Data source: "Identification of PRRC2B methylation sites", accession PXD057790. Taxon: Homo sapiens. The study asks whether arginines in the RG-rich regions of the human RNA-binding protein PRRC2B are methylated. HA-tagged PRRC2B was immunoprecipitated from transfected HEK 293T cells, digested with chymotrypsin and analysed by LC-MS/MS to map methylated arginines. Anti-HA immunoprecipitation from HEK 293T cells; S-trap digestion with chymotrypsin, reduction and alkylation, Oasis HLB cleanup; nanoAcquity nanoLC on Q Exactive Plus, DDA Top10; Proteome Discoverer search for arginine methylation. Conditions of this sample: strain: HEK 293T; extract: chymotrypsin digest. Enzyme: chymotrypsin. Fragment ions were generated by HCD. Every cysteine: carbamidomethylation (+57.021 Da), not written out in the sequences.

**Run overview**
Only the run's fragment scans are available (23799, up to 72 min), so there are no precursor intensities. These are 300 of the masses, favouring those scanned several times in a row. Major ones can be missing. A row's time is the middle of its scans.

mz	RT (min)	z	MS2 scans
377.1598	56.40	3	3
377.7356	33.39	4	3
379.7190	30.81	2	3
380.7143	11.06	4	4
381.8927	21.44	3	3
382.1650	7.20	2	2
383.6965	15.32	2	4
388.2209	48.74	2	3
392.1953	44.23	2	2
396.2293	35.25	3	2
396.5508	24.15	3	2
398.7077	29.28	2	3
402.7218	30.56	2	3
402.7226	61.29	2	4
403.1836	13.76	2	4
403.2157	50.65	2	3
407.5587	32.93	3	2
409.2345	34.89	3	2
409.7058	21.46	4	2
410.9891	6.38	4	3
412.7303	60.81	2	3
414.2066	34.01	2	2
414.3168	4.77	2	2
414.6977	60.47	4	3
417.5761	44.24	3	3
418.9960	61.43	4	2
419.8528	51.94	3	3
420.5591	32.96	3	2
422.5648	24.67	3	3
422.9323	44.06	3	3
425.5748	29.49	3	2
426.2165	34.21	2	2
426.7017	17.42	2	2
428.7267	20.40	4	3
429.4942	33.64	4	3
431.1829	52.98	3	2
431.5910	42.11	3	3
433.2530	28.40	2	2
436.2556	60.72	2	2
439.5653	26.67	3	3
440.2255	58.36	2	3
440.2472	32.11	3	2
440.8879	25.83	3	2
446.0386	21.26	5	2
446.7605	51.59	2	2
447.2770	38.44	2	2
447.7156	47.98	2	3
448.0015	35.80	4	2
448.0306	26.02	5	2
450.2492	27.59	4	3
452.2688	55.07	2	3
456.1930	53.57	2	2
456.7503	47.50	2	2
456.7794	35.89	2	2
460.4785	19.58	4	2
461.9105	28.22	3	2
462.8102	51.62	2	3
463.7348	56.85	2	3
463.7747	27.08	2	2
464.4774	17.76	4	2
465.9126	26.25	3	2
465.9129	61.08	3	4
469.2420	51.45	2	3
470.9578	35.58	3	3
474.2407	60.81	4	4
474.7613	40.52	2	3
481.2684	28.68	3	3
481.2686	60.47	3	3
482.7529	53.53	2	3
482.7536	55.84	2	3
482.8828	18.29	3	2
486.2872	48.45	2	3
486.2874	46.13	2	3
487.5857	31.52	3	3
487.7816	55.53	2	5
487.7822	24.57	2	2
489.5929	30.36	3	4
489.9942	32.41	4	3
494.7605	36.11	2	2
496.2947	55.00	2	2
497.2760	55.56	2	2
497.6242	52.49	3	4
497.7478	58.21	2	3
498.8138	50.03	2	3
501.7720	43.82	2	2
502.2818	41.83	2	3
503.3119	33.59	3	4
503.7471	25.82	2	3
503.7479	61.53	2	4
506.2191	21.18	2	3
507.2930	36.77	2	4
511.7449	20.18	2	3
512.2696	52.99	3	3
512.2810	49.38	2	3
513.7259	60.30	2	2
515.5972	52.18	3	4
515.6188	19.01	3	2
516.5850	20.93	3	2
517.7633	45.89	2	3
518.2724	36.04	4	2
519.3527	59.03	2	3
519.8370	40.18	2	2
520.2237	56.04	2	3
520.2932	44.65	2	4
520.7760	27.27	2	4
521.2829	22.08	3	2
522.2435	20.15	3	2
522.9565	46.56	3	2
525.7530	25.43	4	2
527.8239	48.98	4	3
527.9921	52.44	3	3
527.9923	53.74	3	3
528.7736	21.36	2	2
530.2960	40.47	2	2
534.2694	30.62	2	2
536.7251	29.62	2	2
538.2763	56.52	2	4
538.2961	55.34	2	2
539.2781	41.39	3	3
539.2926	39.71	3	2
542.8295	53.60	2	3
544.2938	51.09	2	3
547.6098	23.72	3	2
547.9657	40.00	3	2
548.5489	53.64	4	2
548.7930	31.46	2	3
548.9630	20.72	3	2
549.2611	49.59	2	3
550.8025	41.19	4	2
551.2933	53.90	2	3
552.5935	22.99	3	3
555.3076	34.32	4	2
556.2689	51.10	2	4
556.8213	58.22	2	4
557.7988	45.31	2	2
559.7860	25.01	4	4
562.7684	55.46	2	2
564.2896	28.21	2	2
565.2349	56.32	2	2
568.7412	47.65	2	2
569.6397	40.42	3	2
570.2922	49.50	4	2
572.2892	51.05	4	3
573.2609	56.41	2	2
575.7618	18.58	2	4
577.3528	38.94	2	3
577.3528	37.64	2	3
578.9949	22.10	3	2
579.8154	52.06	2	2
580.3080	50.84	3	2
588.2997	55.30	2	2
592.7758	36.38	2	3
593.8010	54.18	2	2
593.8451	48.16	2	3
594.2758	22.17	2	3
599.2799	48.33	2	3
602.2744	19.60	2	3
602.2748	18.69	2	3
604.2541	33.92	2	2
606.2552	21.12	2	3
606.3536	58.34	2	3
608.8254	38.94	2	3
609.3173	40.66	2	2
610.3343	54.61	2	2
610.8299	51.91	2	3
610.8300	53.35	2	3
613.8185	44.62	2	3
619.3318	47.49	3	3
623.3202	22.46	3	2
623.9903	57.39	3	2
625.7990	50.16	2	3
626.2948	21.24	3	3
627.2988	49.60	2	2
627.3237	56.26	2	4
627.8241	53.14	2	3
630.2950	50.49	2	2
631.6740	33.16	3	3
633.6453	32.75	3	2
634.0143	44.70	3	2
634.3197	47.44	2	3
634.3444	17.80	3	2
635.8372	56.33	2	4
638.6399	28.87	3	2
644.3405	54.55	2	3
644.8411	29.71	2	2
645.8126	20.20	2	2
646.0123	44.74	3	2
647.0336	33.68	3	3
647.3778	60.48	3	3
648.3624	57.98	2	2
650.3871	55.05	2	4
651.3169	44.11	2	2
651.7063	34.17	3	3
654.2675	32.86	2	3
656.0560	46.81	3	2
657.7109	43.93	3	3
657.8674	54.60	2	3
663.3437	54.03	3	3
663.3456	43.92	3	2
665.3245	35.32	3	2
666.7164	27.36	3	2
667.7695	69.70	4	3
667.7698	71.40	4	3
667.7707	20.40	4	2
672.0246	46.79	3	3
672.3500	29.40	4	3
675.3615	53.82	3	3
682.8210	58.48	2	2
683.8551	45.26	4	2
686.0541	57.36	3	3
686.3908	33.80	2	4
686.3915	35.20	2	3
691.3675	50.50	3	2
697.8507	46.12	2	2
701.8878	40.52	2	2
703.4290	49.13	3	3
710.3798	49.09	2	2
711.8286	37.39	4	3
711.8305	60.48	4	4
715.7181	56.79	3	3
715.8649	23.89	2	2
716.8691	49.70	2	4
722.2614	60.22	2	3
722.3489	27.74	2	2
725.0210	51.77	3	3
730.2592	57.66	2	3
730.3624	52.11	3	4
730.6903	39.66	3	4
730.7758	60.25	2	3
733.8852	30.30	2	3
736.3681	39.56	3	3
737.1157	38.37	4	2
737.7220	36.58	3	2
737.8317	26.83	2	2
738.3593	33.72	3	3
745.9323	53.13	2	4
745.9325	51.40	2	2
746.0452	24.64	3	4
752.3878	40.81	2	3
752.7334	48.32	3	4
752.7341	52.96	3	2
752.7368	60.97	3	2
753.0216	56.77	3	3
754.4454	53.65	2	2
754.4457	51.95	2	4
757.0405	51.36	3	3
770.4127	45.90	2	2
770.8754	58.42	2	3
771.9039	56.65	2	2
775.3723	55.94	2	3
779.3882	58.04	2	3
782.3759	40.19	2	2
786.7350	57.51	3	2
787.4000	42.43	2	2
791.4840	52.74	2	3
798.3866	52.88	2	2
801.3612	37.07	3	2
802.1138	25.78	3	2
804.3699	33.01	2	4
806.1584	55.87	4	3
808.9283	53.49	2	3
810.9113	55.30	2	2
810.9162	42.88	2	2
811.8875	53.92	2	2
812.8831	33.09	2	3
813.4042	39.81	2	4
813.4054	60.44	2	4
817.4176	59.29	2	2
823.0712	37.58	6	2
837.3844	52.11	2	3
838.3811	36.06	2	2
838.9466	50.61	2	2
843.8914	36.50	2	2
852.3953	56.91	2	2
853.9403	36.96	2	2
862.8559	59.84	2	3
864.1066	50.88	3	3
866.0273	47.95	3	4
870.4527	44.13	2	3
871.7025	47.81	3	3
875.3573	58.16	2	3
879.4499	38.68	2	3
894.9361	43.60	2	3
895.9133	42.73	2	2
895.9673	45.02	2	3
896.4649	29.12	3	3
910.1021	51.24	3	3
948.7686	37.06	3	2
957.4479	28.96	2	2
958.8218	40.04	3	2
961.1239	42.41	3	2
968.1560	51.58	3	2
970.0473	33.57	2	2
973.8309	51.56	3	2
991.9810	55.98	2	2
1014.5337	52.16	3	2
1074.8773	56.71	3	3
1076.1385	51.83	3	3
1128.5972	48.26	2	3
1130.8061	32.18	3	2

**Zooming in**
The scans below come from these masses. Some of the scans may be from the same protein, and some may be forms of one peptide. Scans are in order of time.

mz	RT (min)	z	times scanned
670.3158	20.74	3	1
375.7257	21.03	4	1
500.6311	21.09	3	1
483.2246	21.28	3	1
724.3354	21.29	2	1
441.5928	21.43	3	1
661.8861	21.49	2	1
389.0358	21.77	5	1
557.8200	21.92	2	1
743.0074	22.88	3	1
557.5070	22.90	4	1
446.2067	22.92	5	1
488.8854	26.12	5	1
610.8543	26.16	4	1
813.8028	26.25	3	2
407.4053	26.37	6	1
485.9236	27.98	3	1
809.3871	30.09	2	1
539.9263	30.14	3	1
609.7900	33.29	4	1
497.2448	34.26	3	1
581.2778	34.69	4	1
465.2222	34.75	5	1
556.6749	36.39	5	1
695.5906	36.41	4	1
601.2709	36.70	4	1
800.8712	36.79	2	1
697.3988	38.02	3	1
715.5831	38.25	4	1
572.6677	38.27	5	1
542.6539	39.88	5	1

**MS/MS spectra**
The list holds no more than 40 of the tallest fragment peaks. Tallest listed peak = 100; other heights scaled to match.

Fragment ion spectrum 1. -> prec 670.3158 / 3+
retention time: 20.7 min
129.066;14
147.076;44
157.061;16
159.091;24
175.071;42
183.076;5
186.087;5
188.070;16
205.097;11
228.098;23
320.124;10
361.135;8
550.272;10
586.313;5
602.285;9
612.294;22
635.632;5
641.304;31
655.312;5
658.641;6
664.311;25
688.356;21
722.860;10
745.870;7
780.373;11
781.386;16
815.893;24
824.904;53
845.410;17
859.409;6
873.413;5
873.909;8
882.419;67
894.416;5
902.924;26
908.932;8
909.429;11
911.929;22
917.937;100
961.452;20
Sequences that fit:
#1 SSADSADAKRTREEGKDW 0.99
Protein: Protein PRRC2B (PRRC2B, Q5JSZ5)
Peak assignments: 147.076: a2; 157.061: b2-H2O; 159.091: imm(W); 175.071: b2; 205.097: y1; 228.098: b3-H2O; 320.124: y2; 361.135: b4; 612.294: y16 3+; 641.304: y17 3+; 664.311: precursor-H2O 3+; 688.356: y11 2+; 745.870: y12 2+; 781.386: y13 2+; 815.893: y14-H2O 2+; 824.904: y14 2+; 845.410: b16 2+; 873.413: y15-H2O 2+; 873.909: y15-NH3 2+; 882.419: y15 2+; 894.416: b17-NH3 2+; 902.924: b17 2+; 908.932: y16-H2O 2+; 909.429: y16-NH3 2+; 917.937: y16 2+; 961.452: y17 2+

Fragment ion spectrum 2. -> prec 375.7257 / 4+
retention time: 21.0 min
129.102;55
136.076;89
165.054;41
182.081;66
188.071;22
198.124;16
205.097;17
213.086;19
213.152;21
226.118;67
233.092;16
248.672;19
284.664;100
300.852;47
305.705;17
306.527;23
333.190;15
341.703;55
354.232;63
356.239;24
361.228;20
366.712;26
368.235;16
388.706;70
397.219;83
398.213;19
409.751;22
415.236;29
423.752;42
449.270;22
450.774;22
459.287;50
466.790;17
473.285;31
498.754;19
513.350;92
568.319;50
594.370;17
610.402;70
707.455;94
Sequences that fit:
#1 RKAPDPQPPPRKL 0.99
Protein: Protein PRRC2B (PRRC2B, Q5JSZ5)
Peak assignments: 198.124: internal PQ-CO; 213.086: internal PD; 226.118: internal PQ; 284.664: b5 2+; 305.705: y5 2+; 333.190: b6 2+; 354.232: y6 2+; 356.239: b3; 388.706: b7-NH3 2+; 397.219: b7 2+; 409.751: y7-NH3 2+; 466.790: y8 2+; 513.350: y4; 568.319: b5; 610.402: y5; 707.455: y6

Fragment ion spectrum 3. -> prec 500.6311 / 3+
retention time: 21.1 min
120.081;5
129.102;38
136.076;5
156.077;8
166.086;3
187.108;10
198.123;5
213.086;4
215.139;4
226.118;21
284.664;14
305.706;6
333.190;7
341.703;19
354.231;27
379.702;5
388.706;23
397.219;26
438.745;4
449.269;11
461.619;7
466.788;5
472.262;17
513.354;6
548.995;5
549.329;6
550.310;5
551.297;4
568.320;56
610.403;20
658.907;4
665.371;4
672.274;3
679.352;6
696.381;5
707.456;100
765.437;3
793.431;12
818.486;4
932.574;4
The same neutral mass as scan 2, in a different charge state and at about the same time. The peaks in common include scan 2's b6 2+, b7 2+, y4, y5, y5 2+, y6, y6 2+ and y8 2+.
Sequences that fit:
#1 RKAPDPQPPPRKL 0.90
Protein: Protein PRRC2B (PRRC2B, Q5JSZ5)
Peak assignments: 198.123: internal PQ-CO; 213.086: internal PD; 226.118: internal PQ; 284.664: b5 2+; 305.706: y5 2+; 333.190: b6 2+; 354.231: y6 2+; 388.706: b7-NH3 2+; 397.219: b7 2+; 466.788: y8 2+; 513.354: y4; 550.310: b5-H2O; 551.297: b5-NH3; 568.320: b5; 610.403: y5; 665.371: b6; 707.456: y6; 765.437: a7; 793.431: b7; 818.486: y7-NH3; 932.574: y8

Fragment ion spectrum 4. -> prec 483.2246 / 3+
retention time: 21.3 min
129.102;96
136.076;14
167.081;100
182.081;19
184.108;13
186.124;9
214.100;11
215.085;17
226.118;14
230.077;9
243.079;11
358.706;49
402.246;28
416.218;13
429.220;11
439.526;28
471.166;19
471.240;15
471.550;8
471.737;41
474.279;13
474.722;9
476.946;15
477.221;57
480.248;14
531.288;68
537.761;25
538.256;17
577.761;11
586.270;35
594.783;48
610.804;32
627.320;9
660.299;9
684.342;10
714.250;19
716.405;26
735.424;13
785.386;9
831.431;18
Sequences that fit:
#1 QMNDQDGKENRL 0.99
Protein: Protein PRRC2B (PRRC2B, Q5JSZ5)
Peak assignments: 186.124: internal GK; 230.077: internal ND; 243.079: b2-NH3; 358.706: y6 2+; 402.246: y3; 416.218: y7 2+; 471.166: b4-H2O; 471.240: y8-H2O 2+; 471.737: y8-NH3 2+; 477.221: precursor-H2O 3+; 480.248: y8 2+; 531.288: y4; 537.761: y9 2+; 586.270: y10-NH3 2+; 594.783: y10 2+; 660.299: y11 2+; 714.250: b6-H2O; 716.405: y6; 831.431: y7

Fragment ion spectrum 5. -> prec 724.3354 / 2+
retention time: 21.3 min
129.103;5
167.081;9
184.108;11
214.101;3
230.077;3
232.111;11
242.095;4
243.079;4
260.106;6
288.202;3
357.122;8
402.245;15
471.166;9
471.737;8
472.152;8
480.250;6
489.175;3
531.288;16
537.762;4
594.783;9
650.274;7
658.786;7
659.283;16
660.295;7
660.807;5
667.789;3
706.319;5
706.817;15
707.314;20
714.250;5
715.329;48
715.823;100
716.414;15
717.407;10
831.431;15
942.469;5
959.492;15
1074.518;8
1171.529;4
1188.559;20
The same neutral mass as scan 4, in a different charge state and at about the same time. The peaks in common include scan 4's y3, y4, y7, y8 2+, y9 2+ and y10 2+.
Sequences that fit:
#1 QMNDQDGKENRL 0.99
Protein: Protein PRRC2B (PRRC2B, Q5JSZ5)
Peak assignments: 230.077: internal ND; 232.111: a2; 242.095: b2-H2O; 243.079: b2-NH3; 260.106: b2; 288.202: y2; 357.122: b3-NH3; 402.245: y3; 471.166: b4-H2O; 471.737: y8-NH3 2+; 472.152: b4-NH3; 480.250: y8 2+; 489.175: b4; 531.288: y4; 537.762: y9 2+; 594.783: y10 2+; 650.274: b11-NH3 2+; 658.786: b11 2+; 714.250: b6-H2O; 715.329: precursor-H2O 2+; 715.823: precursor-NH3 2+; 831.431: y7; 942.469: y8-NH3; 959.492: y8; 1074.518: y9; 1171.529: y10-NH3; 1188.559: y10

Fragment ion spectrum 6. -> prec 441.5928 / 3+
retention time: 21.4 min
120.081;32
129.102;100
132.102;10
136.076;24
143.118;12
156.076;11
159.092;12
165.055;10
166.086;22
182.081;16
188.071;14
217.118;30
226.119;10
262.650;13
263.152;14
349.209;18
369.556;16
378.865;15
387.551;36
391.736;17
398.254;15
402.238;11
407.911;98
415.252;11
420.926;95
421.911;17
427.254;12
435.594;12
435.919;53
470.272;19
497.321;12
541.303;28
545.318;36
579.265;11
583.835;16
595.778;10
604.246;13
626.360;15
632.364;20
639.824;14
Sequences that fit:
#1 RQLVERAPRPT 0.99
Protein: Protein PRRC2B (PRRC2B, Q5JSZ5)
Peak assignments: 217.118: y2; 349.209: y6 2+; 391.736: b6 2+; 398.254: b3; 427.254: b7 2+; 435.594: precursor-H2O 3+; 435.919: precursor-NH3 3+; 470.272: y4; 497.321: b4; 541.303: y5; 545.318: b9-NH3 2+; 583.835: y10 2+; 626.360: b5

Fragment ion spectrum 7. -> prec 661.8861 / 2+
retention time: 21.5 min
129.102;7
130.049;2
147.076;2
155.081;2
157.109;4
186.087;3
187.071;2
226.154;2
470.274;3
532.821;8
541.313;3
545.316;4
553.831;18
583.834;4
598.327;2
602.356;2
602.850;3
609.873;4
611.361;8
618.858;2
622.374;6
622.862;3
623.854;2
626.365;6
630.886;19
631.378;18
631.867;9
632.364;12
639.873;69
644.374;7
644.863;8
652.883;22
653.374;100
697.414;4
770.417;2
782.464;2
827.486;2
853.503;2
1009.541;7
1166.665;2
The same neutral mass as scan 6, at another charge and at about the same time. The peaks in common include that scan's b5, y4, y5 and y10 2+.
Sequences that fit:
#1 RQLVERAPRPT 0.99
Protein: Protein PRRC2B (PRRC2B, Q5JSZ5)
Peak assignments: 470.274: y4; 541.313: y5; 545.316: b9-NH3 2+; 553.831: b9 2+; 583.834: y10 2+; 602.356: b10 2+; 626.365: b5; 652.883: precursor-H2O 2+; 653.374: precursor-NH3 2+; 697.414: y6; 782.464: b6; 853.503: b7; 1166.665: y10

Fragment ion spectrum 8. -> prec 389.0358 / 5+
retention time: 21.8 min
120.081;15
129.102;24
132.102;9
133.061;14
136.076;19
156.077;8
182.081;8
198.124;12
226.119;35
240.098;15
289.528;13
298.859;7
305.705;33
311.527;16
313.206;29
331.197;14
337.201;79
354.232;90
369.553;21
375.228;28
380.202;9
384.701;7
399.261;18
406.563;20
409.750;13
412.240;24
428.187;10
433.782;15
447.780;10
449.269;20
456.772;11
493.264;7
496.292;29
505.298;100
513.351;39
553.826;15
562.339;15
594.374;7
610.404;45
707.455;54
Against scan 2, the neutral mass is about 441.27 Da heavier. The peaks in common include that scan's y4, y5, y5 2+, y6 and y6 2+. Moved by the same mass, divided by the ion's charge: that scan's b5 2+ to 505.298 (b9 2+ here), b6 2+ to 553.826 (b10 2+ here).
Sequences that fit:
#1 SRVVRKAPDPQPPPRKL 0.99
Protein: Protein PRRC2B (PRRC2B, Q5JSZ5)
Peak assignments: 132.102: y1; 198.124: internal PQ-CO; 226.119: internal PQ; 298.859: b8 3+; 305.705: y5 2+; 311.527: y8 3+; 337.201: b9 3+; 354.232: y6 2+; 369.553: b10 3+; 399.261: b7 2+; 409.750: y7-NH3 2+; 412.240: b11 3+; 496.292: b9-H2O 2+; 505.298: b9 2+; 513.351: y4; 553.826: b10 2+; 610.404: y5; 707.455: y6

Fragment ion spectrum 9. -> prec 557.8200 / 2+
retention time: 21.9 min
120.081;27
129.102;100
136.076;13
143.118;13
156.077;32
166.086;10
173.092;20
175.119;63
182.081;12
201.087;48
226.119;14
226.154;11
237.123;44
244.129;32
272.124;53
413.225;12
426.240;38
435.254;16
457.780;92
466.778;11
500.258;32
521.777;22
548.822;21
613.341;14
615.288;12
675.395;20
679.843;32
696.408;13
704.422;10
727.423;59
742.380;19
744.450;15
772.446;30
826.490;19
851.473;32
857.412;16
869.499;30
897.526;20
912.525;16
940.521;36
Sequences that fit:
#1 AEAVGASRVVR 0.99
Protein: Protein PRRC2B (PRRC2B, Q5JSZ5)
Peak assignments: 173.092: a2; 175.119: y1; 201.087: b2; 244.129: a3; 272.124: b3; 457.780: y9 2+; 727.423: y7-NH3; 742.380: b8; 744.450: y7; 826.490: y8-NH3; 897.526: y9-NH3; 912.525: a10; 940.521: b10

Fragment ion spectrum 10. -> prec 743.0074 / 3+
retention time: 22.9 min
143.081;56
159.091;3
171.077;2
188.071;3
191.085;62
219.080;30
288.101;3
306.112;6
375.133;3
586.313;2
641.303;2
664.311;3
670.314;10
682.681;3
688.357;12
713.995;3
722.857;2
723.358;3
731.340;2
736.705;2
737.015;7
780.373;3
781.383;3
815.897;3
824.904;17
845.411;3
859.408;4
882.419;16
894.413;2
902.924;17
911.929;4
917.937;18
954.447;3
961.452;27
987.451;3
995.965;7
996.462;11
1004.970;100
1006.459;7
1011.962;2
Compared with scan 1, the neutral mass is about 218.07 Da heavier. Recurring here: that scan's y11 2+, y13 2+, y14 2+, y15 2+, y16 2+, y17 2+ and y17 3+. Moved by the same mass, divided by the ion's charge: that scan's b16 2+ to 954.447 (b18 2+ here), b17 2+ to 1011.962 (b19 2+ here).
Sequences that fit:
#1 SMSSADSADAKRTREEGKDW 0.90
Protein: Protein PRRC2B (PRRC2B, Q5JSZ5)
Peak assignments: 159.091: imm(W); 191.085: a2; 219.080: b2; 288.101: b3-H2O; 306.112: b3; 375.133: b4-H2O; 641.303: y17 3+; 670.314: y18 3+; 688.357: y11 2+; 713.995: y19 3+; 781.383: y13 2+; 815.897: y14-H2O 2+; 824.904: y14 2+; 882.419: y15 2+; 917.937: y16 2+; 954.447: b18 2+; 961.452: y17 2+; 995.965: y18-H2O 2+; 996.462: y18-NH3 2+; 1004.970: y18 2+; 1011.962: b19 2+

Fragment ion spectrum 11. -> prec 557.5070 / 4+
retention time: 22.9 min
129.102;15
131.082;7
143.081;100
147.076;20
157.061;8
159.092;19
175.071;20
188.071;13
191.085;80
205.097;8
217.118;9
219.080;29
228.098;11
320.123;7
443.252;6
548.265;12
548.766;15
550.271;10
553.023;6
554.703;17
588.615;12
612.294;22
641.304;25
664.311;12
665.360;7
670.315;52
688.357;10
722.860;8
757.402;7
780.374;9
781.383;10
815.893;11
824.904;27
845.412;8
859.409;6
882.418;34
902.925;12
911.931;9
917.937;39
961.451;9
Same neutral mass as scan 10, in a different charge state and at about the same time. The peaks in common include scan 10's y11 2+, y13 2+, y14 2+, y15 2+, y16 2+, y17 2+, y17 3+ and y18 3+.
Sequences that fit:
#1 SMSSADSADAKRTREEGKDW 0.90
Protein: Protein PRRC2B (PRRC2B, Q5JSZ5)
Peak assignments: 147.076: internal SS-CO; 157.061: internal SS-H2O; 159.092: imm(W); 175.071: internal SS; 191.085: a2; 205.097: y1; 219.080: b2; 320.123: y2; 550.271: y14 3+; 588.615: y15 3+; 612.294: y16 3+; 641.304: y17 3+; 670.315: y18 3+; 688.357: y11 2+; 781.383: y13 2+; 815.893: y14-H2O 2+; 824.904: y14 2+; 882.418: y15 2+; 917.937: y16 2+; 961.451: y17 2+

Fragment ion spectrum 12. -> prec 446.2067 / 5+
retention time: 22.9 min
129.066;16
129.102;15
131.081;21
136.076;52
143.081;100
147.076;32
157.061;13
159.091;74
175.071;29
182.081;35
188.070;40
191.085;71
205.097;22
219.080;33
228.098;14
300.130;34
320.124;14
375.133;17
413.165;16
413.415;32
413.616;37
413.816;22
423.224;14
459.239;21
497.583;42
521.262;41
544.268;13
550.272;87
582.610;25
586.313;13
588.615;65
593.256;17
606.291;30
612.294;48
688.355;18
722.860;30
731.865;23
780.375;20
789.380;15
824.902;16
The same neutral mass as scan 11, in a different charge state and at about the same time. Shared peaks include that scan's b2, y1, y2, y11 2+, y14 2+, y14 3+, y15 3+ and y16 3+.
Sequences that fit:
#1 SMSSADSADAKRTREEGKDW 0.90
Protein: Protein PRRC2B (PRRC2B, Q5JSZ5)
Peak assignments: 147.076: internal SS-CO; 157.061: internal SS-H2O; 159.091: imm(W); 175.071: internal SS; 191.085: a2; 205.097: y1; 219.080: b2; 320.124: y2; 375.133: b4-H2O; 459.239: y11 3+; 497.583: y12 3+; 521.262: y13 3+; 550.272: y14 3+; 588.615: y15 3+; 612.294: y16 3+; 688.355: y11 2+; 824.902: y14 2+

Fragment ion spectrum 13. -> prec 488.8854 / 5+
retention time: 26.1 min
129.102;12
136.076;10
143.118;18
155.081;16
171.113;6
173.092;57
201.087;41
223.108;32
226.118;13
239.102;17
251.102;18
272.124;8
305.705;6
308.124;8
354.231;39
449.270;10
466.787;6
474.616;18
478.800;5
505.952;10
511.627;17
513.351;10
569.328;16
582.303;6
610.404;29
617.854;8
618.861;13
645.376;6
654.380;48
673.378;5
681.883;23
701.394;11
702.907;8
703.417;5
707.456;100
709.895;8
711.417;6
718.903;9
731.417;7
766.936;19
Sequences that fit:
#1 AEAVGASRVVRKAPDPQPPPRKL at M+1 0.90
Protein: Protein PRRC2B (PRRC2B, Q5JSZ5)
Peak assignments: 143.118: internal AV-CO; 171.113: internal AV; 173.092: a2; 201.087: b2; 226.118: internal PQ; 272.124: b3; 305.705: y5 2+; 354.231: y6 2+; 466.787: y8 2+; 513.351: y4; 610.404: y5; 673.378: internal PQPPPR; 707.456: y6

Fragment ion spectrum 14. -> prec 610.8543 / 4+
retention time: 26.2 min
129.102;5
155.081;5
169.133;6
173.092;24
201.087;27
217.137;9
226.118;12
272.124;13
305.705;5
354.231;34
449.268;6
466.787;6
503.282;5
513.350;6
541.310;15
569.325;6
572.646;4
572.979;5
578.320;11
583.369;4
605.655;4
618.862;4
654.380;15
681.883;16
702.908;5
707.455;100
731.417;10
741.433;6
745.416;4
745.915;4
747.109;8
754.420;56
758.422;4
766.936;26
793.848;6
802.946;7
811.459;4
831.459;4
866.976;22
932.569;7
Sequences that fit:
#1 AEAVGASRVVRKAPDPQPPPRKL at M+1 0.90
Protein: Protein PRRC2B (PRRC2B, Q5JSZ5)
Peak assignments: 173.092: a2; 201.087: b2; 226.118: internal PQ; 272.124: b3; 305.705: y5 2+; 354.231: y6 2+; 466.787: y8 2+; 503.282: b15 3+; 513.350: y4; 578.320: b17 3+; 707.455: y6; 741.433: y13-H2O 2+; 745.416: b15-H2O 2+; 745.915: b15-H2O 2+ M+1; 747.109: y21 3+; 754.420: b15 2+; 802.946: b16 2+; 866.976: b17 2+; 932.569: y8

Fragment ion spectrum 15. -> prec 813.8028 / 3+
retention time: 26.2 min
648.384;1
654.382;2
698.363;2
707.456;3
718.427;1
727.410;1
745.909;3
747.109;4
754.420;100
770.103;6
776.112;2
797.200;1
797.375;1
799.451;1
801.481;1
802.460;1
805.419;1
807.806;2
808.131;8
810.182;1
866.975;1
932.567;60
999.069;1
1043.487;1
Relative to scan 8, this peptide measures about 498.24 Da heavier. Shared peaks include that scan's y6. Shifted by that mass, divided by the ion's charge: scan 8's b7 2+ to 648.384 (b13 2+ here), b9 2+ to 754.420 (b15 2+ here).
Sequences that fit:
#1 AEAVGASRVVRKAPDPQPPPRKL 0.60
#2 something else 0.40
Protein: Protein PRRC2B (PRRC2B, Q5JSZ5), if the peptide is right
Peak assignments: 648.384: b13 2+; 707.456: y6; 745.909: b15-NH3 2+; 747.109: y21 3+; 754.420: b15 2+; 807.806: precursor-H2O 3+; 808.131: precursor-NH3 3+; 866.975: b17 2+; 932.567: y8

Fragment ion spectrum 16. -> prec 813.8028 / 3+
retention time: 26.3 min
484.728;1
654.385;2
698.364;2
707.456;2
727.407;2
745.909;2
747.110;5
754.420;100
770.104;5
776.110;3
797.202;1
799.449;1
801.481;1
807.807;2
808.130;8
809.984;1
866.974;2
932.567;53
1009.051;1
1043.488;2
Relative to scan 2, the neutral mass is about 939.51 Da heavier. The peaks in common include that scan's y6. Moved by the same mass, divided by the ion's charge: that scan's b5 2+ to 754.420 (b15 2+ here), b7 2+ to 866.974 (b17 2+ here).
Sequences that fit:
#1 AEAVGASRVVRKAPDPQPPPRKL 0.60
#2 something else 0.40
Protein: Protein PRRC2B (PRRC2B, Q5JSZ5), if the peptide is right
Peak assignments: 707.456: y6; 745.909: b15-NH3 2+; 747.110: y21 3+; 754.420: b15 2+; 807.807: precursor-H2O 3+; 808.130: precursor-NH3 3+; 866.974: b17 2+; 932.567: y8

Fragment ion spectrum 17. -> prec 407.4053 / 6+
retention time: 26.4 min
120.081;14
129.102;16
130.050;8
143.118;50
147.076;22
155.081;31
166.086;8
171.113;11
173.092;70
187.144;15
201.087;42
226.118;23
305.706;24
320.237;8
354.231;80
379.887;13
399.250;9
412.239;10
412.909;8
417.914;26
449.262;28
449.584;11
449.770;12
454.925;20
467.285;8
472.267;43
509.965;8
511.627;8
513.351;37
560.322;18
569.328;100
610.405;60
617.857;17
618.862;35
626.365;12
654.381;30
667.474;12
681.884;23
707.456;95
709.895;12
Relative to scan 8, this peptide measures about 498.25 Da heavier. The peaks in common include scan 8's y4, y5, y5 2+, y6 and y6 2+.
Sequences that fit:
#1 AEAVGASRVVRKAPDPQPPPRKL 0.60
#2 something else 0.40
Protein: Protein PRRC2B (PRRC2B, Q5JSZ5), if the peptide is right
Peak assignments: 173.092: a2; 201.087: b2; 305.706: y5 2+; 354.231: y6 2+; 513.351: y4; 610.405: y5; 707.456: y6

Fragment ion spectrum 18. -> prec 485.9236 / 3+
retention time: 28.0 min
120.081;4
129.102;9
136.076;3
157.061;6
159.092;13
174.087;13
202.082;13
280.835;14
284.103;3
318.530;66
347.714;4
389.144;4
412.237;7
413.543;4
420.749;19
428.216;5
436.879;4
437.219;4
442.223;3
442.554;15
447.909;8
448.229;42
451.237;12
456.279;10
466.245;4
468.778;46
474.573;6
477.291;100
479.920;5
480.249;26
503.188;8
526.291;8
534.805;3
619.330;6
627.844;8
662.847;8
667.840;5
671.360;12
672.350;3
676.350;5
Sequences that fit:
#1 NSWDPRRQRQL 0.99
Protein: Protein PRRC2B (PRRC2B, Q5JSZ5)
Peak assignments: 159.092: imm(W); 174.087: a2; 202.082: b2; 389.144: internal SWD; 447.909: y10 3+; 468.778: y7-NH3 2+; 477.291: y7 2+; 479.920: precursor-H2O 3+; 480.249: precursor-NH3 3+; 503.188: b4; 526.291: y8-NH3 2+; 534.805: y8 2+; 619.330: y9-NH3 2+; 627.844: y9 2+; 671.360: y10 2+

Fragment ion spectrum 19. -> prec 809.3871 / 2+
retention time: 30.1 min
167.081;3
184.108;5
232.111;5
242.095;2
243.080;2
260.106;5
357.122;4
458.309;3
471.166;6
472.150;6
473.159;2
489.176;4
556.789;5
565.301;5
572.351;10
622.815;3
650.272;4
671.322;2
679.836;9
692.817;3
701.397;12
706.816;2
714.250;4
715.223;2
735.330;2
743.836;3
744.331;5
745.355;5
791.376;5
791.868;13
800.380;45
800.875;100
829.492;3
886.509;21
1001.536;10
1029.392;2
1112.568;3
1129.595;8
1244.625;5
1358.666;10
Compared with scan 5, the neutral mass is about 170.10 Da heavier. Shared peaks include that scan's b2 and b4. Moved by the same mass, divided by the ion's charge: that scan's b11 2+ to 743.836 (b13 2+ here), y2 to 458.309 (y4 here), y3 to 572.351 (y5 here), y4 to 701.397 (y6 here), y7 to 1001.536 (y9 here).
Sequences that fit:
#1 QMNDQDGKENRLGL 0.99
Protein: Protein PRRC2B (PRRC2B, Q5JSZ5)
Peak assignments: 232.111: a2; 242.095: b2-H2O; 243.080: b2-NH3; 260.106: b2; 357.122: b3-NH3; 458.309: y4; 471.166: b4-H2O; 472.150: b4-NH3; 473.159: internal NDQD; 489.176: b4; 556.789: y10-NH3 2+; 565.301: y10 2+; 572.351: y5; 622.815: y11 2+; 650.272: b11-NH3 2+; 671.322: y12-NH3 2+; 679.836: y12 2+; 701.397: y6; 706.816: b12-NH3 2+; 714.250: b6-H2O; 735.330: b13-NH3 2+; 743.836: b13 2+; 744.331: b13 2+ M+1; 745.355: y13 2+; 800.380: precursor-H2O 2+; 800.875: precursor-NH3 2+; 829.492: y7; 886.509: y8; 1001.536: y9; 1029.392: b9-NH3; 1112.568: y10-NH3; 1129.595: y10; 1244.625: y11; 1358.666: y12

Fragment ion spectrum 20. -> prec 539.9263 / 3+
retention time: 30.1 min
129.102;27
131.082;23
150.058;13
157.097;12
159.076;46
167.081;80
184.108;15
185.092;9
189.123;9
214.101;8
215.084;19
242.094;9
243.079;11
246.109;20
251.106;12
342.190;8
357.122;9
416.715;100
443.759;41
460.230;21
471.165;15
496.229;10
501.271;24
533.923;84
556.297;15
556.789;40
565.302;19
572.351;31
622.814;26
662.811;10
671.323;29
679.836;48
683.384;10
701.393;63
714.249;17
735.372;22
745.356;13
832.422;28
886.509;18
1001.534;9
The same neutral mass as scan 19, in a different charge state and at about the same time. Recurring here: scan 19's y5, y6, y8, y9, y10 2+, y11 2+, y12 2+ and y13 2+.
Sequences that fit:
#1 QMNDQDGKENRLGL 0.99
Protein: Protein PRRC2B (PRRC2B, Q5JSZ5)
Peak assignments: 189.123: y2; 242.094: b2-H2O; 243.079: b2-NH3; 357.122: b3-NH3; 443.759: y8 2+; 471.165: b4-H2O; 501.271: y9 2+; 533.923: precursor-H2O 3+; 556.297: y10-H2O 2+; 556.789: y10-NH3 2+; 565.302: y10 2+; 572.351: y5; 622.814: y11 2+; 671.323: y12-NH3 2+; 679.836: y12 2+; 683.384: y6-H2O; 701.393: y6; 714.249: b6-H2O; 745.356: y13 2+; 886.509: y8; 1001.534: y9

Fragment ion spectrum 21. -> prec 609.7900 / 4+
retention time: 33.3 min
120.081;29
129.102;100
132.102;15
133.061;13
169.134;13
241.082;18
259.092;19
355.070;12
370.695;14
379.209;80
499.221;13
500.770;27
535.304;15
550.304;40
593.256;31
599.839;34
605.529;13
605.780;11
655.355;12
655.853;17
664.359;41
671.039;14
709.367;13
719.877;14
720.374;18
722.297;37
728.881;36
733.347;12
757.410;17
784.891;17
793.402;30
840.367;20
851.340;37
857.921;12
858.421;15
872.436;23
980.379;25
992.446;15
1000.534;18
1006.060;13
Sequences that fit:
#1 KFSDDEEEEEVVKDGRPKWN 0.99
Protein: Protein PRRC2B (PRRC2B, Q5JSZ5)
Peak assignments: 120.081: imm(F); 133.061: y1; 241.082: internal EE-H2O; 259.092: internal EE; 370.695: y6-NH3 2+; 379.209: y6 2+; 500.770: y8 2+; 550.304: y9 2+; 593.256: b5; 599.839: y10 2+; 605.529: precursor-NH3 4+; 605.780: precursor-NH3 4+ M+1; 655.355: y11-H2O 2+; 655.853: y11-H2O 2+ M+1; 664.359: y11 2+; 719.877: y12-H2O 2+; 720.374: y12-NH3 2+; 722.297: b6; 728.881: y12 2+; 757.410: y6; 784.891: y13-NH3 2+; 793.402: y13 2+; 840.367: b14 2+; 851.340: b7; 857.921: y14 2+; 858.421: y14 2+ M+1; 872.436: y7; 980.379: b8; 1000.534: y8

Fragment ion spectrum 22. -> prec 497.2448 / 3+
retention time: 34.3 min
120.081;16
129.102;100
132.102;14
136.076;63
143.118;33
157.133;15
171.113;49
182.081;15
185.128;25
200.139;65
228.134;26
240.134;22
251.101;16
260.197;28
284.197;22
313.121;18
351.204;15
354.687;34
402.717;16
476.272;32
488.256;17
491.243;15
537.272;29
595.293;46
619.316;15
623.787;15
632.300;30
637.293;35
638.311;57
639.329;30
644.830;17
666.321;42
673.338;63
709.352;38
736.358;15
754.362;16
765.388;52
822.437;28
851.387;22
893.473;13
Sequences that fit:
#1 AGLHEEVDYSEKL 0.99
Protein: Protein PRRC2B (PRRC2B, Q5JSZ5)
Peak assignments: 132.102: y1; 136.076: imm(Y); 260.197: y2; 476.272: y4; 491.243: precursor-H2O 3+; 637.293: b6; 639.329: y5; 736.358: b7; 754.362: y6; 851.387: b8

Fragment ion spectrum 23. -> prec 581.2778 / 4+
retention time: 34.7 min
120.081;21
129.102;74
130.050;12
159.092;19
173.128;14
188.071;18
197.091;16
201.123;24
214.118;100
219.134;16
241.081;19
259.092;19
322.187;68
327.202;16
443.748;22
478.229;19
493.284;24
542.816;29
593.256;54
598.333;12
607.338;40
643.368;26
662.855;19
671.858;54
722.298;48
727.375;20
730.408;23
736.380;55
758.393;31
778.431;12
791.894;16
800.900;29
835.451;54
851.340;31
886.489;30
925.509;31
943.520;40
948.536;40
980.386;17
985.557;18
Compared with scan 21, the neutral mass is about 114.05 Da lighter. Recurring here: scan 21's b5, b6, b7 and b8. Moved by the same mass, divided by the ion's charge: scan 21's y6 to 643.368 (y5 here), y6 2+ to 322.187 (y5 2+ here), y7 to 758.393 (y6 here), y8 to 886.489 (y7 here), y8 2+ to 443.748 (y7 2+ here).
Sequences that fit:
#1 KFSDDEEEEEVVKDGRPKW 0.99
Protein: Protein PRRC2B (PRRC2B, Q5JSZ5)
Peak assignments: 120.081: imm(F); 159.092: imm(W); 241.081: internal EE-H2O; 259.092: internal EE; 322.187: y5 2+; 443.748: y7 2+; 478.229: b4; 493.284: y8 2+; 542.816: y9 2+; 593.256: b5; 598.333: y10-H2O 2+; 607.338: y10 2+; 643.368: y5; 662.855: y11-H2O 2+; 671.858: y11 2+; 722.298: b6; 727.375: y12-H2O 2+; 736.380: y12 2+; 758.393: y6; 791.894: y13-H2O 2+; 800.900: y13 2+; 851.340: b7; 886.489: y7; 980.386: b8; 985.557: y8

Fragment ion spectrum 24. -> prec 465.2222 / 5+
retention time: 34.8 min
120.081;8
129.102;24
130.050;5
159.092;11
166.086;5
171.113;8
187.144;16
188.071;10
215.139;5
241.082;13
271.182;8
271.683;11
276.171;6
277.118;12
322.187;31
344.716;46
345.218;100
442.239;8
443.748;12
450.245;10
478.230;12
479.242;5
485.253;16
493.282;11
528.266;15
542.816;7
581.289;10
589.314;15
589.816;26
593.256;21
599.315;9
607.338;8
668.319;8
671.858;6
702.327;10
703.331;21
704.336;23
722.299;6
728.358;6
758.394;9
The same neutral mass as scan 23, in a different charge state and at about the same time. Recurring here: scan 23's b6, y5 2+, y6, y7 2+, y8 2+, y9 2+, y10 2+ and y11 2+.
Sequences that fit:
#1 KFSDDEEEEEVVKDGRPKW 0.99
Protein: Protein PRRC2B (PRRC2B, Q5JSZ5)
Peak assignments: 120.081: imm(F); 159.092: imm(W); 276.171: b2; 322.187: y5 2+; 443.748: y7 2+; 478.230: b4; 493.282: y8 2+; 542.816: y9 2+; 593.256: b5; 607.338: y10 2+; 671.858: y11 2+; 722.299: b6; 758.394: y6

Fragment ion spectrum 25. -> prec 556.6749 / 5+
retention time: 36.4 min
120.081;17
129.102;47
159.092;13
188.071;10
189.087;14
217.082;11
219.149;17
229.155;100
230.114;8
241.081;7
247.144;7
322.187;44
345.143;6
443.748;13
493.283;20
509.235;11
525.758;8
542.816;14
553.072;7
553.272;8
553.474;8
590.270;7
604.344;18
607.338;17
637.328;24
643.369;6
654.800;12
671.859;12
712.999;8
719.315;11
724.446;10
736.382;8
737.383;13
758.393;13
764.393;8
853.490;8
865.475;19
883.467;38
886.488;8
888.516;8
Against scan 23, this peptide measures about 457.26 Da heavier. Shared peaks include scan 23's y6, y7, y7 2+, y8 2+, y9 2+, y10 2+, y11 2+ and y12 2+.
Sequences that fit:
#1 SEKLKFSDDEEEEEVVKDGRPKW 0.99
Protein: Protein PRRC2B (PRRC2B, Q5JSZ5)
Peak assignments: 120.081: imm(F); 159.092: imm(W); 189.087: a2; 217.082: b2; 322.187: y5 2+; 443.748: y7 2+; 493.283: y8 2+; 525.758: b9 2+; 542.816: y9 2+; 553.072: precursor-H2O 5+; 553.272: precursor-NH3 5+; 553.474: precursor-NH3 5+ M+1; 607.338: y10 2+; 643.369: y5; 654.800: b11 2+; 671.859: y11 2+; 712.999: b18 3+; 719.315: b12 2+; 736.382: y12 2+; 758.393: y6; 886.488: y7

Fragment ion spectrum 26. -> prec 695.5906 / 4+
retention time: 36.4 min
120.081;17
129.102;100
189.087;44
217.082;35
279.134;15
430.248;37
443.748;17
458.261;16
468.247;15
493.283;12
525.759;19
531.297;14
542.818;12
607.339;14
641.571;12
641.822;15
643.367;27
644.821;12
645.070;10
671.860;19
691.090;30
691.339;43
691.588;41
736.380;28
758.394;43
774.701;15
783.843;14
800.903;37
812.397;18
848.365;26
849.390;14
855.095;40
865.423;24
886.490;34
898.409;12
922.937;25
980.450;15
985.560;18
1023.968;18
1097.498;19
The same neutral mass as scan 25, in a different charge state and at about the same time. The peaks in common include scan 25's y6, y7, y7 2+, y8 2+, y9 2+, y10 2+, y11 2+ and y12 2+.
Sequences that fit:
#1 SEKLKFSDDEEEEEVVKDGRPKW 0.99
Protein: Protein PRRC2B (PRRC2B, Q5JSZ5)
Peak assignments: 120.081: imm(F); 189.087: a2; 217.082: b2; 430.248: y3; 443.748: y7 2+; 458.261: b4; 468.247: b8 2+; 493.283: y8 2+; 525.759: b9 2+; 542.818: y9 2+; 607.339: y10 2+; 641.571: y21 4+; 641.822: y21 4+ M+1; 643.367: y5; 671.860: y11 2+; 691.090: precursor-H2O 4+; 691.339: precursor-NH3 4+; 691.588: precursor-NH3 4+ M+1; 736.380: y12 2+; 758.394: y6; 774.701: y19 3+; 783.843: b13 2+; 800.903: y13 2+; 812.397: y20 3+; 848.365: b14 2+; 855.095: y21 3+; 865.423: y14 2+; 886.490: y7; 922.937: y15 2+; 980.450: y16 2+; 985.560: y8; 1023.968: y17 2+; 1097.498: b19 2+

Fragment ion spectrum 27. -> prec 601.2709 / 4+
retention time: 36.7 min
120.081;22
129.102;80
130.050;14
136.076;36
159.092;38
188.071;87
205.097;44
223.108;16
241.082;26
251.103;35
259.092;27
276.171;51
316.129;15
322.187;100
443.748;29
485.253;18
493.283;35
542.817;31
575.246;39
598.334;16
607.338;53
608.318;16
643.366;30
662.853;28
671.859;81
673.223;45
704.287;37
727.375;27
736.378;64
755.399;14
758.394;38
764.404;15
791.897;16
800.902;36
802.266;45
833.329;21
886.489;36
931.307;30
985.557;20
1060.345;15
Relative to scan 23, this peptide measures about 79.97 Da heavier. Shared peaks include that scan's y7 2+, y8, y8 2+, y9 2+, y10 2+, y11 2+, y12 2+ and y13 2+. Moved by the same mass: that scan's b5 to 673.223, b6 to 802.266, b7 to 931.307, b8 to 1060.345.
Sequences that fit:
#1 KFS[+79.9663]DDEEEEEVVKDGRPKW 0.98
Protein: Protein PRRC2B (PRRC2B, Q5JSZ5)
Peak assignments: 120.081: imm(F); 159.092: imm(W); 205.097: y1; 241.082: internal EE-H2O; 259.092: internal EE; 276.171: b2; 322.187: y5 2+; 443.748: y7 2+; 493.283: y8 2+; 542.817: y9 2+; 575.246: b5-H3PO4; 598.334: y10-H2O 2+; 607.338: y10 2+; 643.366: y5; 662.853: y11-H2O 2+; 671.859: y11 2+; 673.223: b5; 704.287: b6-H3PO4; 727.375: y12-H2O 2+; 736.378: y12 2+; 758.394: y6; 791.897: y13-H2O 2+; 800.902: y13 2+; 802.266: b6; 833.329: b7-H3PO4; 886.489: y7; 931.307: b7; 985.557: y8; 1060.345: b8

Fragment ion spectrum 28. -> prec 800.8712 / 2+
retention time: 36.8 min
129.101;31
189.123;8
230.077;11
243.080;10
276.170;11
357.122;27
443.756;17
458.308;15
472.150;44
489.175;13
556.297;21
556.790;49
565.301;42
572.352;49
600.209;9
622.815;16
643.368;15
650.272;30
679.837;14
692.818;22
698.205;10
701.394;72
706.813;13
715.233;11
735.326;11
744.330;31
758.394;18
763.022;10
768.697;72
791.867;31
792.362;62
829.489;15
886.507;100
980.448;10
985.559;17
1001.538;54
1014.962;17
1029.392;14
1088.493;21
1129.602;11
Relative to scan 20, this peptide measures about 17.03 Da lighter. Shared peaks include that scan's y5, y6, y8, y8 2+, y9, y10 2+, y11 2+ and y12 2+.
Sequences that fit:
#1 [-17.0265]-QMNDQDGKENRLGL 0.99
Protein: Protein PRRC2B (PRRC2B, Q5JSZ5)
Peak assignments: 189.123: y2; 230.077: internal ND; 243.080: b2; 357.122: b3; 443.756: y8 2+; 458.308: y4; 472.150: b4; 489.175: internal MNDQ; 556.297: y10-H2O 2+; 556.790: y10-NH3 2+; 565.301: y10 2+; 572.352: y5; 600.209: b5; 622.815: y11 2+; 650.272: b11 2+; 679.837: y12 2+; 698.205: b6-NH3; 701.394: y6; 706.813: b12 2+; 715.233: b6; 735.326: b13 2+; 791.867: precursor-H2O 2+; 792.362: precursor-NH3 2+; 829.489: y7; 886.507: y8; 1001.538: y9; 1029.392: b9; 1129.602: y10

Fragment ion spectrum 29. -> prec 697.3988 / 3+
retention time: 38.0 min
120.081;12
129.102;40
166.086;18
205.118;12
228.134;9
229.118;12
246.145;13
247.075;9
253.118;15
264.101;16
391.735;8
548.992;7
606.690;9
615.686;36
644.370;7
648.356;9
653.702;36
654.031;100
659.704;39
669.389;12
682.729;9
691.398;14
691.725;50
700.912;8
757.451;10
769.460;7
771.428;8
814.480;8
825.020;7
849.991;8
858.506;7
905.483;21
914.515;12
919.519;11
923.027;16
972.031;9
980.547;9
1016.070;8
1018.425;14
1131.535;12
Sequences that fit:
#1 RQLVERAPRPTIINAENL 0.60
#2 something else 0.40
Protein: Protein PRRC2B (PRRC2B, Q5JSZ5), if the peptide is right
Peak assignments: 228.134: y2-H2O; 229.118: y2-NH3; 246.145: y2; 391.735: b6 2+; 644.370: b11-NH3 2+; 691.398: precursor-H2O 3+; 691.725: precursor-NH3 3+; 700.912: b12-NH3 2+; 757.451: b13-NH3 2+; 814.480: b14-NH3 2+; 849.991: b15-NH3 2+; 858.506: b15 2+; 914.515: b16-NH3 2+; 923.027: b16 2+

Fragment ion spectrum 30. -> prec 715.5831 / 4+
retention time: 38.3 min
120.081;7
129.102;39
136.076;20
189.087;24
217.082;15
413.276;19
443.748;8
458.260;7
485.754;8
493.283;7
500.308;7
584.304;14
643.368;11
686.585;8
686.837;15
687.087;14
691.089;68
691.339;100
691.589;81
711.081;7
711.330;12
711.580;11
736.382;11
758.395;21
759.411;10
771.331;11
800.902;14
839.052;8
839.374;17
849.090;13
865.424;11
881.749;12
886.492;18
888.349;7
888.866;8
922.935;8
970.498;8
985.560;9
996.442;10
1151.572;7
Against scan 25, the neutral mass is about 79.97 Da heavier. Shared peaks include scan 25's b2, y5, y6, y7, y7 2+, y8 2+ and y12 2+.
Sequences that fit:
#1 SEKLKFS[+79.9663]DDEEEEEVVKDGRPKW 0.90
Protein: Protein PRRC2B (PRRC2B, Q5JSZ5)
Peak assignments: 120.081: imm(F); 189.087: a2; 217.082: b2; 443.748: y7 2+; 458.260: b4; 493.283: y8 2+; 643.368: y5; 691.089: precursor-H3PO4 4+; 691.339: precursor-H3PO4 4+ M+1; 691.589: precursor-H3PO4 4+ M+2; 711.081: precursor-H2O 4+; 711.330: precursor-NH3 4+; 711.580: precursor-NH3 4+ M+1; 736.382: y12 2+; 758.395: y6; 800.902: y13 2+; 839.052: y20 3+; 865.424: y14 2+; 881.749: y21 3+; 886.492: y7; 888.349: b14 2+; 922.935: y15 2+; 985.560: y8

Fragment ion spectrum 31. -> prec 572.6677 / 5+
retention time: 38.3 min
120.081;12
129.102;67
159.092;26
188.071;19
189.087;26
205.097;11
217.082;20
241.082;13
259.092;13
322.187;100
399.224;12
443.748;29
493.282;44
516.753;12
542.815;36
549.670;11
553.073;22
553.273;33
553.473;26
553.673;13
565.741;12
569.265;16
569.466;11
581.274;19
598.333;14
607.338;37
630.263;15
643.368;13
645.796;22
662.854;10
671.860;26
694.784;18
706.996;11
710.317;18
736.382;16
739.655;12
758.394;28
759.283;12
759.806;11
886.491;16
Same neutral mass as scan 30, at another charge and at about the same time. Shared peaks include that scan's b2, y5, y6, y7, y7 2+, y8 2+ and y12 2+.
Sequences that fit:
#1 SEKLKFS[+79.9663]DDEEEEEVVKDGRPKW 0.85
#2 S[+79.9663]EKLKFSDDEEEEEVVKDGRPKW 0.10
Same sequence; the site is what is uncertain.
Protein: Protein PRRC2B (PRRC2B, Q5JSZ5)
Peak assignments for the first candidate: 120.081: imm(F); 159.092: imm(W); 189.087: a2; 205.097: y1; 217.082: b2; 241.082: internal EE-H2O; 259.092: internal EE; 322.187: y5 2+; 443.748: y7 2+; 493.282: y8 2+; 516.753: b9-H3PO4 2+; 542.815: y9 2+; 553.073: precursor-H3PO4 5+; 553.273: precursor-H3PO4 5+ M+1; 553.473: precursor-H3PO4 5+ M+2; 553.673: precursor-H3PO4 5+ M+3; 565.741: b9 2+; 569.265: precursor-NH3 5+; 569.466: precursor-NH3 5+ M+1; 581.274: b10-H3PO4 2+; 598.333: y10-H2O 2+; 607.338: y10 2+; 630.263: b10 2+; 643.368: y5; 645.796: b11-H3PO4 2+; 662.854: y11-H2O 2+; 671.860: y11 2+; 694.784: b11 2+; 710.317: b12-H3PO4 2+; 736.382: y12 2+; 739.655: b18 3+; 758.394: y6; 886.491: y7

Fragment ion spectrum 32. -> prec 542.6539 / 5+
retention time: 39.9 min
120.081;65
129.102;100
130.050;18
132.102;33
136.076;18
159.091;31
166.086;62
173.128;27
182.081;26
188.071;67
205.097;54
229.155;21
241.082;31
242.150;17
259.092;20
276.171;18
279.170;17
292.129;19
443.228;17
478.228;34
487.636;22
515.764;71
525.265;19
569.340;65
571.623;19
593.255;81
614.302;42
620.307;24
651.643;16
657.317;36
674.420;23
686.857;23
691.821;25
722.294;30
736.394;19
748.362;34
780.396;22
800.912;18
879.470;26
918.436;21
Compared with scan 21, this peptide measures about 273.10 Da heavier. Recurring here: that scan's b5 and b6. Moved by the same mass, divided by the ion's charge: that scan's y6 2+ to 515.764 (y8 2+ here), y9 2+ to 686.857 (y11 2+ here), y10 2+ to 736.394 (y12 2+ here), y11 2+ to 800.912 (y13 2+ here).
Sequences that fit:
#1 KFSDDEEEEEVVKDGRPKWNSW 0.99
Protein: Protein PRRC2B (PRRC2B, Q5JSZ5)
Peak assignments: 120.081: imm(F); 159.091: imm(W); 205.097: y1; 276.171: b2; 292.129: y2; 478.228: b4; 515.764: y8 2+; 593.255: b5; 620.307: y15 3+; 686.857: y11 2+; 722.294: b6; 736.394: y12 2+; 800.912: y13 2+

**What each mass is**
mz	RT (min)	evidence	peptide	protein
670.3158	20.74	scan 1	SSADSADAKRTREEGKDW	PRRC2B
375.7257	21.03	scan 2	RKAPDPQPPPRKL	PRRC2B
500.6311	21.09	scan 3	RKAPDPQPPPRKL	PRRC2B
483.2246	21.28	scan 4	QMNDQDGKENRL	PRRC2B
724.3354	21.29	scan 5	QMNDQDGKENRL	PRRC2B
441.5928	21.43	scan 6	RQLVERAPRPT	PRRC2B
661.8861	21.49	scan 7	RQLVERAPRPT	PRRC2B
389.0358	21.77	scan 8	SRVVRKAPDPQPPPRKL	PRRC2B
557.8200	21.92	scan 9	AEAVGASRVVR	PRRC2B
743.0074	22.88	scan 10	SMSSADSADAKRTREEGKDW	PRRC2B
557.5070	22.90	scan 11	SMSSADSADAKRTREEGKDW	PRRC2B
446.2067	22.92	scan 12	SMSSADSADAKRTREEGKDW	PRRC2B
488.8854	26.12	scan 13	AEAVGASRVVRKAPDPQPPPRKL at M+1	PRRC2B
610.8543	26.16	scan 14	AEAVGASRVVRKAPDPQPPPRKL at M+1	PRRC2B
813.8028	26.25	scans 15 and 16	AEAVGASRVVRKAPDPQPPPRKL (uncertain)	PRRC2B, if the peptide is right
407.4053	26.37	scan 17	AEAVGASRVVRKAPDPQPPPRKL (uncertain)	PRRC2B, if the peptide is right
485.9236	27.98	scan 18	NSWDPRRQRQL	PRRC2B
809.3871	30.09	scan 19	QMNDQDGKENRLGL	PRRC2B
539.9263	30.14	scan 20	QMNDQDGKENRLGL	PRRC2B
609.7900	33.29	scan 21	KFSDDEEEEEVVKDGRPKWN	PRRC2B
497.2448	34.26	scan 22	AGLHEEVDYSEKL	PRRC2B
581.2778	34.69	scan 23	KFSDDEEEEEVVKDGRPKW	PRRC2B
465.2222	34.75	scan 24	KFSDDEEEEEVVKDGRPKW	PRRC2B
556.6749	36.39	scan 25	SEKLKFSDDEEEEEVVKDGRPKW	PRRC2B
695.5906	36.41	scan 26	SEKLKFSDDEEEEEVVKDGRPKW	PRRC2B
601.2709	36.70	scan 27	KFS[+79.9663]DDEEEEEVVKDGRPKW	PRRC2B
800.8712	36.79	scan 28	[-17.0265]-QMNDQDGKENRLGL	PRRC2B
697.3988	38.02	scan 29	RQLVERAPRPTIINAENL (uncertain)	PRRC2B, if the peptide is right
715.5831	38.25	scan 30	SEKLKFS[+79.9663]DDEEEEEVVKDGRPKW	PRRC2B
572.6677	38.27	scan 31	SEKLKFS[+79.9663]DDEEEEEVVKDGRPKW (site uncertain)	PRRC2B
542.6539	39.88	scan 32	KFSDDEEEEEVVKDGRPKWNSW	PRRC2B

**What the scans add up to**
- Scans 1, 2, 3, 4, 5, 6, 7, 8, 9, 10, 11, 12, 13, 14, 18, 19, 20, 21, 22, 23, 24, 25, 26, 27, 28, 30, 31 and 32: 15 peptides of Protein PRRC2B (PRRC2B, Q5JSZ5). These scans cover residues 320-333, 341-351 and 373-458 of its 2229 residues. Scans 15, 16, 17 and 29 may belong here too.